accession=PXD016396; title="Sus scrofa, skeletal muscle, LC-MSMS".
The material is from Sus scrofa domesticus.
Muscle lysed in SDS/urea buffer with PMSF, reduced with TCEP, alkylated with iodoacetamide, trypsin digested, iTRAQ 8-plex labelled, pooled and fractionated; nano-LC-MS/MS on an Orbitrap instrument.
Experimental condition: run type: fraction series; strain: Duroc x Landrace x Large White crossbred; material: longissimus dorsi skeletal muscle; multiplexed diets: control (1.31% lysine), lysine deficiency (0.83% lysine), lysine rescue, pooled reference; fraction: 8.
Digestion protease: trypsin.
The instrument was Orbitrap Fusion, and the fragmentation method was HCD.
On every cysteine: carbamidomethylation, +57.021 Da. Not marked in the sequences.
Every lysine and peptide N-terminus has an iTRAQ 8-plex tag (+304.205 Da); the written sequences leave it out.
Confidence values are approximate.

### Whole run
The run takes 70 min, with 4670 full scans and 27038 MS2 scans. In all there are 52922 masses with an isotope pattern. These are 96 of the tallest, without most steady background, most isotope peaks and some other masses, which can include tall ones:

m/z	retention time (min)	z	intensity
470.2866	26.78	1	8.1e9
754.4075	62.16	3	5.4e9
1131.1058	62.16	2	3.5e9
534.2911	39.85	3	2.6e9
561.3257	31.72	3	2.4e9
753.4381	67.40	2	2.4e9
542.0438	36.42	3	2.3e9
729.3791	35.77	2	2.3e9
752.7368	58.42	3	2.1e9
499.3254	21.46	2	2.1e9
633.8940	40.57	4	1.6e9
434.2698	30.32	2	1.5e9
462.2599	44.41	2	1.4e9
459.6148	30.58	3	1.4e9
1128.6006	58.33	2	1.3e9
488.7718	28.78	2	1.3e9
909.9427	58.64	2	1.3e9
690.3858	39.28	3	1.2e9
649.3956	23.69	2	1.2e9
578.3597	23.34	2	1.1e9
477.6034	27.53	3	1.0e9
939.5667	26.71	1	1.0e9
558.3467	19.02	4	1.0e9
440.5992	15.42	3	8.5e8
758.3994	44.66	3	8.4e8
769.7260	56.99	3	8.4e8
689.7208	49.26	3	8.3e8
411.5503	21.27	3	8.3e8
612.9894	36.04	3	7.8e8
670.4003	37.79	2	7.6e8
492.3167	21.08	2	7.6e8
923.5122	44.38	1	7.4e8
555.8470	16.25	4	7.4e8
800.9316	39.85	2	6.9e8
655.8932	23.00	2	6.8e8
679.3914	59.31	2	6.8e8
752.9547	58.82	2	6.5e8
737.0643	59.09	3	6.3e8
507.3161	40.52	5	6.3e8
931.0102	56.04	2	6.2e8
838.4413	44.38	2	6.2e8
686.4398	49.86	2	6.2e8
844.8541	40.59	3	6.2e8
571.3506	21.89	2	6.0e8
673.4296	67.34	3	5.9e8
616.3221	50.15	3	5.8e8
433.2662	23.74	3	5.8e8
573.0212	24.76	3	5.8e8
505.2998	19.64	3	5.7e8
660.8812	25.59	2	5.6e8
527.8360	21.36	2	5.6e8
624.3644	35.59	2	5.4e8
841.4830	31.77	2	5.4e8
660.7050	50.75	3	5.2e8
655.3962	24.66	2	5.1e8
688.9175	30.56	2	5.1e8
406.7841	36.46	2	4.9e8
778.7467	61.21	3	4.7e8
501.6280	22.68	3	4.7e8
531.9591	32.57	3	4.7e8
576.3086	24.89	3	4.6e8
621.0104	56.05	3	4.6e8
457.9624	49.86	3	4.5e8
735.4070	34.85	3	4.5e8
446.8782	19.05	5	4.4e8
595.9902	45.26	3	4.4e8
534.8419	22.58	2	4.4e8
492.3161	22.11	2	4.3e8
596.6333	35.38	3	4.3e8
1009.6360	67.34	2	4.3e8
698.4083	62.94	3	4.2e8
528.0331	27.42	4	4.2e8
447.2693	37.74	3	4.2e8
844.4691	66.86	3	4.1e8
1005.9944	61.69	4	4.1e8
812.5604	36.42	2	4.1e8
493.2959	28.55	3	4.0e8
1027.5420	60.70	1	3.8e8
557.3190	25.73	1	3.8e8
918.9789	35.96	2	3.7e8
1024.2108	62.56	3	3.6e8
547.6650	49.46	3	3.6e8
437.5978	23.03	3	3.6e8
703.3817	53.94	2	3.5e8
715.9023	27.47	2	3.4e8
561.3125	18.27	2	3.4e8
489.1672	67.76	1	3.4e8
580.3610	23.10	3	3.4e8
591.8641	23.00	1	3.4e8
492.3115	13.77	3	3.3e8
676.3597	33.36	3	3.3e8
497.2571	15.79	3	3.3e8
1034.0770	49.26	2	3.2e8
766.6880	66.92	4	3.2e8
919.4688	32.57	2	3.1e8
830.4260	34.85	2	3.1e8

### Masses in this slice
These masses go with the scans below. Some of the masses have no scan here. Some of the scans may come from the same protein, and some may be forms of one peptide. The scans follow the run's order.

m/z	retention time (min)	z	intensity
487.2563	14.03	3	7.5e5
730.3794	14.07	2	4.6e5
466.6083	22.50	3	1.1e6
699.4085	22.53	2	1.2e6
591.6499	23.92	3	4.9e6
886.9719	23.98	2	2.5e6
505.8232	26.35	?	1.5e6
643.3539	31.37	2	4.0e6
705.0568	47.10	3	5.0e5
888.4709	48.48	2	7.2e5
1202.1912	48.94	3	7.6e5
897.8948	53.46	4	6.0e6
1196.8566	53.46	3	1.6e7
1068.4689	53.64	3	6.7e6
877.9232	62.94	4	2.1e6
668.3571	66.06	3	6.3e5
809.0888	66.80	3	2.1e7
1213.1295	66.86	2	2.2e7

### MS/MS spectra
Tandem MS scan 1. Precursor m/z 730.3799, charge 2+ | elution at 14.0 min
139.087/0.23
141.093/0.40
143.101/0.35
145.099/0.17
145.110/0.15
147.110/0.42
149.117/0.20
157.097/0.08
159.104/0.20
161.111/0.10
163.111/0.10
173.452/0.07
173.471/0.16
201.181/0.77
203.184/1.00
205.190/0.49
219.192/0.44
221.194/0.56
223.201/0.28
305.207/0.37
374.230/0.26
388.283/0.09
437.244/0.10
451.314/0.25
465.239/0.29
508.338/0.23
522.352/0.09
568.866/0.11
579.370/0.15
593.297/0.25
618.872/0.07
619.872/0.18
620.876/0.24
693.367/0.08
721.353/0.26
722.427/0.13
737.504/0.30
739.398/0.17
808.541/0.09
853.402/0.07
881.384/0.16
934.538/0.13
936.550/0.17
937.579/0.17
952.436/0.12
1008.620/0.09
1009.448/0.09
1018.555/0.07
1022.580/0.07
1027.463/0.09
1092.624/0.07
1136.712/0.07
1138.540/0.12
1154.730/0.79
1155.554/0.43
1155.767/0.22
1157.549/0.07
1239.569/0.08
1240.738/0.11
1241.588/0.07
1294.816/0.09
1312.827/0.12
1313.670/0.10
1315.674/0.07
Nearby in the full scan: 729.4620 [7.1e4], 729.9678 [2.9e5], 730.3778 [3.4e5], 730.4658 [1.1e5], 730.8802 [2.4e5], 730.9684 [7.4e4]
Fragment matches:
305.207  tag ion
465.239  b1
721.353  b3
451.314  y1
593.297  b2
508.338  y2
739.398  y4
881.384  b4
579.370  y3
437.244  a1
1009.448  b6
693.367  a3
Rank 1: CQQCAGK
Posterior probability: 0.99

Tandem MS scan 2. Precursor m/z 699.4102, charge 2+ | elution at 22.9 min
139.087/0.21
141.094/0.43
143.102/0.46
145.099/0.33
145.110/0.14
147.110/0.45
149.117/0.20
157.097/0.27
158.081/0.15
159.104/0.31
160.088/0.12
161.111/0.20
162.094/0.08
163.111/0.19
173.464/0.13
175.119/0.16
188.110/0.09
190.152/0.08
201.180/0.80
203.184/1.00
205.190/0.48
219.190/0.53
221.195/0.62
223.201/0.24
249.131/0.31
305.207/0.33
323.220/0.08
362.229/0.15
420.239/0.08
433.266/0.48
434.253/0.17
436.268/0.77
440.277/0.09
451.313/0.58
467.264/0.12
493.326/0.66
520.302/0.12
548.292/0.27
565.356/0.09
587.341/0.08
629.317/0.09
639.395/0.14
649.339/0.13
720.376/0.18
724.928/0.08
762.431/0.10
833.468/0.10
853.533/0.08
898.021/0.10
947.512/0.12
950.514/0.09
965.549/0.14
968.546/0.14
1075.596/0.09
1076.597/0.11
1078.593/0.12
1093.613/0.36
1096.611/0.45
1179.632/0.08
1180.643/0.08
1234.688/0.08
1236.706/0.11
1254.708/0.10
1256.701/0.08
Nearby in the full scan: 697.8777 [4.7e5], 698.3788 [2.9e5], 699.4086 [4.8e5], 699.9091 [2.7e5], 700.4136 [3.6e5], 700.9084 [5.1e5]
Fragment matches:
451.313  y1
433.266  b1
720.376  b4
965.549  y6
520.302  b2
947.512  b6
833.468  b5
565.356  y2
Rank 1: QSAELNK
Posterior probability: 0.90

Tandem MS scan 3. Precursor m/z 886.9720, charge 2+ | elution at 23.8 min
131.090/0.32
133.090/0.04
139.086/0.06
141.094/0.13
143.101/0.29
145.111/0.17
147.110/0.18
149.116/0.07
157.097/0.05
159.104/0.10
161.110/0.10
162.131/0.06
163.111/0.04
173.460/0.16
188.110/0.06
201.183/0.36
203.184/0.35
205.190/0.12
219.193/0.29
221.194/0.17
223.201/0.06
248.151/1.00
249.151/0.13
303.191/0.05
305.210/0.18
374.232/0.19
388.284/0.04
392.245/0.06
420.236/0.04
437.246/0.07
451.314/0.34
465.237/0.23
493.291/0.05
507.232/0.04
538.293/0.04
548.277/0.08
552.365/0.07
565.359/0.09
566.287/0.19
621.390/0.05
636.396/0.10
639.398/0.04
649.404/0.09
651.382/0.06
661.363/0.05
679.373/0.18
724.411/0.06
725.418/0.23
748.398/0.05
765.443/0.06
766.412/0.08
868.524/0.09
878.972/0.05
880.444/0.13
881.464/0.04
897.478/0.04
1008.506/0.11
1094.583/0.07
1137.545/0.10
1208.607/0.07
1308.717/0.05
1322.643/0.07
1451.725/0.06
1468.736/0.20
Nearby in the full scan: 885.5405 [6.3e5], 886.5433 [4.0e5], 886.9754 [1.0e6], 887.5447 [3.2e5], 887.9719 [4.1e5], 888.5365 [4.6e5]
Fragment matches:
451.314  y1
465.237  b1
566.287  b2
679.373  b3
305.210  tag ion
880.444  b5
1008.506  b6
636.396  y3
1137.545  b7
565.359  y2
766.412  b4
548.277  b2-H2O
1208.607  b8
437.246  a1
1094.583  y7
1322.643  b9
651.382  a3
765.443  y4
661.363  b3-H2O
748.398  b4-H2O
1308.717  y9
538.293  a2
Rank 1: CTISNQEANK
Posterior probability: 0.99

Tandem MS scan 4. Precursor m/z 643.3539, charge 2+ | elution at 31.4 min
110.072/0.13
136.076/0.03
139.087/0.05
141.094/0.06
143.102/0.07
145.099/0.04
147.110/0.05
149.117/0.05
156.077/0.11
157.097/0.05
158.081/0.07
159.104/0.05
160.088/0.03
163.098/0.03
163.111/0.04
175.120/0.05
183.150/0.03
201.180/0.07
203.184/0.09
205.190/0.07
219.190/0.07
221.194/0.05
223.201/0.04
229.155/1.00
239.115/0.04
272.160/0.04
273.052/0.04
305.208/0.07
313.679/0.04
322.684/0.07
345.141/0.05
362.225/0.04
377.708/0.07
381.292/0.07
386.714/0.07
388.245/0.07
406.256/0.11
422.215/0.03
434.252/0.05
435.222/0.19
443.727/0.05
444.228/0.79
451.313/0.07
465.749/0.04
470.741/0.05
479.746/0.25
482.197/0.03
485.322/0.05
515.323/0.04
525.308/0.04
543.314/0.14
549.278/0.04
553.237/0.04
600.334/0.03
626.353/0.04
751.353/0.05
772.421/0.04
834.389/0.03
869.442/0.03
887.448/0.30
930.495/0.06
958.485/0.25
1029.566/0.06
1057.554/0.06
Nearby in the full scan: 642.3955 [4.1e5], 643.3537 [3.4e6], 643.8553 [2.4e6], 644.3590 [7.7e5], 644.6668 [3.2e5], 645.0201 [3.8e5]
Fragment matches:
229.155  y2
444.228  b5++
887.448  b5
958.485  b6
479.746  b6++
435.222  b5-H2O++
543.314  b2
110.072  Imm-H
406.256  b1
386.714  b4++
377.708  b4-H2O++
1057.554  b7
930.495  a6
470.741  b6-H2O++
345.141  TQD internal
525.308  b2-H2O
772.421  b4
515.323  a2
239.115  HT internal
626.353  b3-H2O
482.197  HTQD internal
869.442  b5-H2O
Rank 1: THTQDAVPL
Posterior probability: 0.98

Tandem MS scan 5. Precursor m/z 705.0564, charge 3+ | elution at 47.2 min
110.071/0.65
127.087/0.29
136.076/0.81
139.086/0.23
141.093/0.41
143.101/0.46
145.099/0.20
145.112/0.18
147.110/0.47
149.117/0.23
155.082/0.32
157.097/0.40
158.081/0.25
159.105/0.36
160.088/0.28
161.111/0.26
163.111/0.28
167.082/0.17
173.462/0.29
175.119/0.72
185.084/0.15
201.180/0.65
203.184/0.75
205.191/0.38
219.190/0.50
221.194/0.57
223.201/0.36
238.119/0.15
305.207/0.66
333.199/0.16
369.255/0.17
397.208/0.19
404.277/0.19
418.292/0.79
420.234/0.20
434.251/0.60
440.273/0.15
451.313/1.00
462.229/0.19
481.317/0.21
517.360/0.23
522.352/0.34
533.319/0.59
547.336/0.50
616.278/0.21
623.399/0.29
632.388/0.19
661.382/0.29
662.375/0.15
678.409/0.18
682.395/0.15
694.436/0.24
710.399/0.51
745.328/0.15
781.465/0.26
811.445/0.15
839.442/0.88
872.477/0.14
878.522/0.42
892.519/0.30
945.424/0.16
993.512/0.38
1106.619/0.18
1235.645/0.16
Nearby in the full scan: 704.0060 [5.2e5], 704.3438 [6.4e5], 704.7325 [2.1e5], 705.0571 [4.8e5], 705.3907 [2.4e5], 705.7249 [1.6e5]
Fragment matches:
451.313  y1
839.442  b4
136.076  Imm-Y
434.251  b1
710.399  b3
547.336  b2
878.522  y6
993.512  b6
522.352  y2
623.399  y3
781.465  y5
694.436  y4
397.208  EPGL internal
1235.645  b8
682.395  a3
811.445  a4
Rank 1: ELYEPGLEPSATAK
Posterior probability: 0.99

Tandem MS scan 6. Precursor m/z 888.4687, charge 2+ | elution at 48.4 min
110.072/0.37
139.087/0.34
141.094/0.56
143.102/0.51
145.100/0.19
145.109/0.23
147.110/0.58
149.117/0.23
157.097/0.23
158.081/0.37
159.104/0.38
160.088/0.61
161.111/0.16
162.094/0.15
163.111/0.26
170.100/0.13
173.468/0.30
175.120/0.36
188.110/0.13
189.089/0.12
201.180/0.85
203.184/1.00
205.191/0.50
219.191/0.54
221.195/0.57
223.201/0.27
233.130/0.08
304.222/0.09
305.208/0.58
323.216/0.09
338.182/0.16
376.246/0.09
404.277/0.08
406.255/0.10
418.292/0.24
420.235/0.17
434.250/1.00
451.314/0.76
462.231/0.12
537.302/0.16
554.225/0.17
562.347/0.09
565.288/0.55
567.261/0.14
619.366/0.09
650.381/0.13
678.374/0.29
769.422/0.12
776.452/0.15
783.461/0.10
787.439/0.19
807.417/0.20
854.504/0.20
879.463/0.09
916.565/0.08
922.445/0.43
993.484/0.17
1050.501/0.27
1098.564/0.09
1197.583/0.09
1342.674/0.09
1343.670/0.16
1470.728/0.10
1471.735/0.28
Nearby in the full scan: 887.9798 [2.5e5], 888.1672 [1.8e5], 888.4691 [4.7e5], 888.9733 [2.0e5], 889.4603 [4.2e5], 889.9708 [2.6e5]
Fragment matches:
434.250  b1
451.314  y1
305.208  tag ion
565.288  b2
922.445  b5
678.374  b3
1050.501  b7
807.417  b4
854.504  y5
993.484  b6
537.302  a2
650.381  a3
783.461  y4
406.255  a1
562.347  y2-NH3
1197.583  b8
879.463  precursor-H2O++
1098.564  y7
1342.674  y9
Rank 1: EMIEDAGFQK
Posterior probability: 0.99

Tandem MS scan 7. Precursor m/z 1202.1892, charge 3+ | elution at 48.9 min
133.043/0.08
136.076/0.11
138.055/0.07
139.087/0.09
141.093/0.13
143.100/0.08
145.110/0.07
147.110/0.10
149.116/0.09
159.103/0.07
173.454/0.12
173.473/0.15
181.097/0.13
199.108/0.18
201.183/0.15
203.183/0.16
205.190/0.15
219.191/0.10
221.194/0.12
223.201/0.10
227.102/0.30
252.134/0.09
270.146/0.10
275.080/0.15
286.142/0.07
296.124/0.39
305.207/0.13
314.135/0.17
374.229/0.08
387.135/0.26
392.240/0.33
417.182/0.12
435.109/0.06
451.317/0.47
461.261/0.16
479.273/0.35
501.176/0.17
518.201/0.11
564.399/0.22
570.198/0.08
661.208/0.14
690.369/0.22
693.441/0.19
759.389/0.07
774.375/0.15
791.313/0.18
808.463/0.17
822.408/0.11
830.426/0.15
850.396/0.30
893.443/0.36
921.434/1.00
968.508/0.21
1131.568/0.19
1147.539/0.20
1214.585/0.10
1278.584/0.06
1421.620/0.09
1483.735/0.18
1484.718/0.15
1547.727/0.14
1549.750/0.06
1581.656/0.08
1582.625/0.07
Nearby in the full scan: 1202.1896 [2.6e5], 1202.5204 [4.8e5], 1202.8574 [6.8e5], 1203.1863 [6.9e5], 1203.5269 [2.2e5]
Fragment matches:
921.434  b6
451.317  y1
296.124  PES-H2O internal
893.443  a6
479.273  b2
392.240  b1
227.102  PE internal
850.396  b5
690.369  b4
564.399  y2
968.508  y5
1147.539  b8
693.441  y3
1131.568  y6
199.108  PT internal
1483.735  y10-CH4SO
314.135  PES internal
808.463  y4
501.176  PECN internal
461.261  b2-H2O
774.375  y10++
275.080  NC internal
1547.727  y10
661.208  PECNC internal
181.097  PT-H2O internal
417.182  PTAM(ox) internal
136.076  Imm-Y
822.408  a5
270.146  PTA internal
252.134  PTA-H2O internal
1421.620  b10
133.043  Imm-C(cam)
1581.656  b11
1278.584  y7
435.109  CNC internal
Rank 1: SSPNCAPECNCPESYPTAM(ox)YCDELK
Posterior probability: 0.99

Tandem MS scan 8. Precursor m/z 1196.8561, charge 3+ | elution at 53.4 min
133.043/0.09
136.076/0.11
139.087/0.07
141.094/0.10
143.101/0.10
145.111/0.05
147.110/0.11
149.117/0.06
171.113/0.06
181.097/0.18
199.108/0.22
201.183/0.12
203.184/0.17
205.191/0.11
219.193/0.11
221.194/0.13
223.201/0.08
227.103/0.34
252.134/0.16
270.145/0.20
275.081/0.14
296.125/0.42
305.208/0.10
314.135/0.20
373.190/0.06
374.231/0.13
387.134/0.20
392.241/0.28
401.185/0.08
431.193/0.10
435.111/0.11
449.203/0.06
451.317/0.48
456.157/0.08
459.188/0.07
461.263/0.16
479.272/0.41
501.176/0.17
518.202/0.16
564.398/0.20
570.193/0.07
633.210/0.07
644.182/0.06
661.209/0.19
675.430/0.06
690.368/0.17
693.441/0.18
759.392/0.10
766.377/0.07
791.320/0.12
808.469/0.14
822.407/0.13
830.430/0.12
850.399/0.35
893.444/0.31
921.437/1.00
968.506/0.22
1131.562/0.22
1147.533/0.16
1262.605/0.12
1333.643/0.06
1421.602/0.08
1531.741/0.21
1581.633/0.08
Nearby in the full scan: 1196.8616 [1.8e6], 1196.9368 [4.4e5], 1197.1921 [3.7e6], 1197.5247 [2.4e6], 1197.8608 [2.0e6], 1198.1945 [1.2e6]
Against scan 7, this peptide measures about 16.00 Da lighter. The peaks in common include scan 7's b10, b11, y1, y2, y3, y4, y5 and y6. Moved by the same mass, divided by the ion's charge: that scan's y7 to 1262.605, y10 to 1531.741, y10++ to 766.377.
Fragment matches:
921.437  b6
451.317  y1
296.125  PES-H2O internal
479.272  b2
850.399  b5
227.103  PE internal
893.444  a6
392.241  b1
199.108  PT internal
1131.562  y6
968.506  y5
1531.741  y10
564.398  y2
270.145  PTA internal
387.134  PEC internal
314.135  PES internal
661.209  PECNC internal
181.097  PT-H2O internal
693.441  y3
501.176  PECN internal
690.368  b4
1147.533  b8
252.134  PTA-H2O internal
461.263  b2-H2O
275.081  NC internal
808.469  y4
822.407  a5
1262.605  y7
136.076  Imm-Y
435.111  CNC internal
133.043  Imm-C(cam)
401.185  PTAM internal
1421.602  b10
1581.633  b11
766.377  y10++
171.113  PT-CO internal
449.203  SYPT internal
675.430  y3-H2O
1333.643  y8
Rank 1: SSPNCAPECNCPESYPTAMYCDELK
Posterior probability: 0.99

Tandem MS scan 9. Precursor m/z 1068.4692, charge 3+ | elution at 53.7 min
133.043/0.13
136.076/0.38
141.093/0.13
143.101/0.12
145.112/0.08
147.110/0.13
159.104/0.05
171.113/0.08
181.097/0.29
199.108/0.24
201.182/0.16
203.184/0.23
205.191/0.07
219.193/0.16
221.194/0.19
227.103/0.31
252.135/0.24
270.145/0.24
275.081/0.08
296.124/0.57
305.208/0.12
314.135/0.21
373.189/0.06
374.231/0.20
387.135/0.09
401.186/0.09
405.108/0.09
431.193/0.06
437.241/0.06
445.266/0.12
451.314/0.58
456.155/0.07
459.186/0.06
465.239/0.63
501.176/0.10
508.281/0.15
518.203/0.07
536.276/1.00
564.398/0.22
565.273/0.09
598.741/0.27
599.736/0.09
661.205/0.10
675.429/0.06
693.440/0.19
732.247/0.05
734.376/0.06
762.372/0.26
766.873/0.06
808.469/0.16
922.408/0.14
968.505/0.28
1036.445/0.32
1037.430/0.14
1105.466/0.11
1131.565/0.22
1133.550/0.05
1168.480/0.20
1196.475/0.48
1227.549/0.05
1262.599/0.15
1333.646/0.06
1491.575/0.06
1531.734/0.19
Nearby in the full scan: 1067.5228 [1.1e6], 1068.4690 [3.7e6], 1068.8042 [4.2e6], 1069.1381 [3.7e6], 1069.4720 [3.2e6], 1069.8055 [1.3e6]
Compared with scan 8, this peptide measures about 385.16 Da lighter. The peaks in common include scan 8's y2, y3, y4, y5, y6, y7, y8 and y10. Moved by the same mass: scan 8's b5 to 465.239 (b1 here), b6 to 536.276 (b2 here), b8 to 762.372 (b4 here), b10 to 1036.445 (b6 here), b11 to 1196.475 (b7 here).
Fragment matches:
536.276  b2
465.239  b1
451.314  y1
296.124  PES-H2O internal
1196.475  b7
136.076  Imm-Y
1036.445  b6
227.103  PE internal
181.097  PT-H2O internal
968.505  y5
762.372  b4
252.135  PTA-H2O internal
270.145  PTA internal
199.108  PT internal
564.398  y2
1131.565  y6
314.135  PES internal
1168.480  a7
693.440  y3
1531.734  y10
808.469  y4
1262.599  y7
508.281  a2
922.408  b5
133.043  Imm-C(cam)
501.176  PECN internal
661.205  PECNC internal
401.186  PTAM internal
405.108  CDE internal
275.081  CN internal
171.113  PT-CO internal
675.429  y3-H2O
1491.575  b10-H2O
734.376  a4
437.241  a1
1333.646  y8
Rank 1: CAPECNCPESYPTAMYCDELK
Posterior probability: 0.99

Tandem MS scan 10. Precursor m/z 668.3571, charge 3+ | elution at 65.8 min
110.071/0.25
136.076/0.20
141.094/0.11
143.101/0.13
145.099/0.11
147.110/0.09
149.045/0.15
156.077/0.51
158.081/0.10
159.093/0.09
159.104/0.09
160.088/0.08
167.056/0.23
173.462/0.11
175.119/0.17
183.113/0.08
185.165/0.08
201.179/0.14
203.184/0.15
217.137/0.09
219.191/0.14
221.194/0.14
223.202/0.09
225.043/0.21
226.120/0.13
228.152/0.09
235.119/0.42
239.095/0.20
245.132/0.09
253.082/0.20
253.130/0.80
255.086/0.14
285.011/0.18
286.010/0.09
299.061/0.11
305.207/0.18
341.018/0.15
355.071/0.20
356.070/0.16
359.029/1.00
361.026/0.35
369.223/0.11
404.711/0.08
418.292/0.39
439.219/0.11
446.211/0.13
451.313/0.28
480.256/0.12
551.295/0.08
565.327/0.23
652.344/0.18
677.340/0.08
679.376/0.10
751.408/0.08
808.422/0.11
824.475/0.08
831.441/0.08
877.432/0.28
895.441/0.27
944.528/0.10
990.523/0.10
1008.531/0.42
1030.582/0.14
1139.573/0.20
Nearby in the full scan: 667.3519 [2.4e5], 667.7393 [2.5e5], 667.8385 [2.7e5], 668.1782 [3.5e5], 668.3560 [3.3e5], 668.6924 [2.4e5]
Fragment matches:
253.130  y2
156.077  y1
235.119  y2-H2O
1008.531  b6
418.292  b1
877.432  b5-H2O
895.441  b5
110.071  Imm-H
565.327  b2
1139.573  b7
652.344  y6
480.256  y4
808.422  b4
990.523  b6-H2O
679.376  b3
751.408  y7
551.295  y5
Rank 1: LM(ox)NESLMLVTALNPH
Posterior probability: 0.99

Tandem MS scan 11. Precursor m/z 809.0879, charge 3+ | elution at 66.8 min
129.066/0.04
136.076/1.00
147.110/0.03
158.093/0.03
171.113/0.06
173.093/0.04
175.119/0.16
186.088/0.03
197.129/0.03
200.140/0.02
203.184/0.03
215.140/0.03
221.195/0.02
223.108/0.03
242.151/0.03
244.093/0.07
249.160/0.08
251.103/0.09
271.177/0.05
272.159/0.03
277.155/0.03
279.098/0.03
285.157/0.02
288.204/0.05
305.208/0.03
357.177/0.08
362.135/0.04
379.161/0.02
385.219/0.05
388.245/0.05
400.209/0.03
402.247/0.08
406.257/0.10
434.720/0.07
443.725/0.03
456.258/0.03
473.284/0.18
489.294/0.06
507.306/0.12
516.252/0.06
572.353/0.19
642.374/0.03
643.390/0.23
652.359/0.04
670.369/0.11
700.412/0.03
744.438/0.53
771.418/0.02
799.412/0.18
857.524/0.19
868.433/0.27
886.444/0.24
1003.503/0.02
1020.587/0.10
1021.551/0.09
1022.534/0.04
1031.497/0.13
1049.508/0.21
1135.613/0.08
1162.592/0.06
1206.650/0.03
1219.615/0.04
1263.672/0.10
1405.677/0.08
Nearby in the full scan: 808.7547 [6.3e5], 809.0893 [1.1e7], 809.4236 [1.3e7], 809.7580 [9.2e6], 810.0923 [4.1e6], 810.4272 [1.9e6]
Fragment matches:
136.076  Imm-Y
744.438  y7
868.433  b5-H2O
886.444  b5
643.390  y6
1049.508  b6
857.524  y8
572.353  y5
473.284  y4
799.412  b4
175.119  y1
1031.497  b6-H2O
507.306  b2
670.369  b3
406.257  b1
1263.672  y12
1020.587  y9
251.103  SY internal
357.177  LGAD internal
1135.613  y10
249.160  YL-CO internal
1405.677  b10
402.247  y3
244.093  GAD internal
171.113  LG internal
1162.592  b7
489.294  b2-H2O
385.219  y3-NH3
288.204  y2
271.177  y2-NH3
129.066  GA internal
173.093  TA internal
1219.615  b8
652.359  b3-H2O
223.108  SY-CO internal
279.098  DY internal
197.129  IT-H2O internal
277.155  YL internal
642.374  a3
186.088  AN internal
242.151  LGA internal
158.093  y1-NH3
215.140  IT internal
456.258  y4-NH3
272.159  TAV internal
1206.650  y11
771.418  a4
285.157  VAN internal
Rank 1: TTYESYLGADYITAVANLR
Posterior probability: 0.99

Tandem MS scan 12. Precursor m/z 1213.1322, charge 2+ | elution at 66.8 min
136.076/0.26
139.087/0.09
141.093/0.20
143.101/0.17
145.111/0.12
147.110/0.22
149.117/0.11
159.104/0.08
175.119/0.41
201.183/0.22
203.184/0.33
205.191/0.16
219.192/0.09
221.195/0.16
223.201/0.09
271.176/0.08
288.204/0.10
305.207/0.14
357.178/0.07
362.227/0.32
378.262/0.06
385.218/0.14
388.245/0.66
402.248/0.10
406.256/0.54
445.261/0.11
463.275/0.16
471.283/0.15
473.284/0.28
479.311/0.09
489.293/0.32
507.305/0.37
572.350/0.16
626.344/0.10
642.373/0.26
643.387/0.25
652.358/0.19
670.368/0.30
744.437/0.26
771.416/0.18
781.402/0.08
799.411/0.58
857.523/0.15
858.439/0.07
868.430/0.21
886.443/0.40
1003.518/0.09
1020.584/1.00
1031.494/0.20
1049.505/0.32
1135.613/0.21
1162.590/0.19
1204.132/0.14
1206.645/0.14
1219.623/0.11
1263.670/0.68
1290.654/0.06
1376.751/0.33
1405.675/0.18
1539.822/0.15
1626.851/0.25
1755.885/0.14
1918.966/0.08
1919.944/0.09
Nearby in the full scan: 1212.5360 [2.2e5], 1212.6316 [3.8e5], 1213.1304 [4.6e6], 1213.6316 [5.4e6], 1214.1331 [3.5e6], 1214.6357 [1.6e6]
Same neutral mass as scan 11, in a different charge state and at about the same time. Shared peaks include that scan's y5, y6, y7, y8, y9, y10, y11 and y12.
Fragment matches:
1020.584  y9
1263.670  y12
799.411  b4
406.256  b1
175.119  y1
886.443  b5
507.305  b2
1376.751  y13
489.293  b2-H2O
1049.505  b6
670.368  b3
473.284  y4
642.373  a3
744.437  y7
136.076  Imm-Y
643.387  y6
1626.851  y15
868.430  b5-H2O
1135.613  y10
1031.494  b6-H2O
1162.590  b7
652.358  b3-H2O
1405.675  b10
771.416  a4
572.350  y5
1539.822  y14
857.523  y8
385.218  y3-NH3
1755.885  y16
1206.645  y11
1204.132  precursor-H2O++
1219.623  b8
402.248  y3
288.204  y2
479.311  a2
1918.966  y17
781.402  b4-H2O
271.176  y2-NH3
357.178  LGAD internal
1290.654  b9
378.262  a1
Rank 1: TTYESYLGADYITAVANLR
Posterior probability: 0.99

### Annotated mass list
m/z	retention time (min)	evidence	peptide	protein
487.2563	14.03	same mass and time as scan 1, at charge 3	CQQCAGK	TF
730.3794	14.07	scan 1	CQQCAGK	TF
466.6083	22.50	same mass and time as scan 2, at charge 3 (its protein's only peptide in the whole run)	QSAELNK	KTN1 (rests on one peptide)
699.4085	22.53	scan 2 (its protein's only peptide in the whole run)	QSAELNK	KTN1 (rests on one peptide)
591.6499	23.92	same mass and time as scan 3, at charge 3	CTISNQEANK	TF
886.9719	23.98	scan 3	CTISNQEANK	TF
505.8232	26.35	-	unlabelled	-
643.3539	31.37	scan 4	THTQDAVPL	FH
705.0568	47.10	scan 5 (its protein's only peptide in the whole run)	ELYEPGLEPSATAK	Nesprin-1 (A0A8D1Z9M9) (rests on one peptide)
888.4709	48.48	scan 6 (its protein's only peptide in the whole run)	EMIEDAGFQK	COQ5 (rests on one peptide)
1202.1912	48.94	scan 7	SSPNCAPECNCPESYPTAM(ox)YCDELK	LUM
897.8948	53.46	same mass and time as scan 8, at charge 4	SSPNCAPECNCPESYPTAMYCDELK	LUM
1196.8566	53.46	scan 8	SSPNCAPECNCPESYPTAMYCDELK	LUM
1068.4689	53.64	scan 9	CAPECNCPESYPTAMYCDELK	LUM
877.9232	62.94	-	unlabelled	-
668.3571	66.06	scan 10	LM(ox)NESLMLVTALNPH	FH
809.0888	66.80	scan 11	TTYESYLGADYITAVANLR	TF
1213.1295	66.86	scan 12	TTYESYLGADYITAVANLR	TF

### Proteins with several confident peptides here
- Scans 1, 3, 11 and 12: 3 peptides of Serotransferrin (TF, P09571). These scans cover residues 9-18, 170-176 and 653-671 of its 696 residues.
- Scans 4 and 10: 2 peptides of Fumarate hydratase, mitochondrial (FH, P10173). These scans cover residues 236-244 and 450-464 of its 512 residues.
- Scans 7, 8 and 9: 2 peptides of Lumican (LUM, A0A8D1H059). These scans cover residues 45-69 of its 350 residues.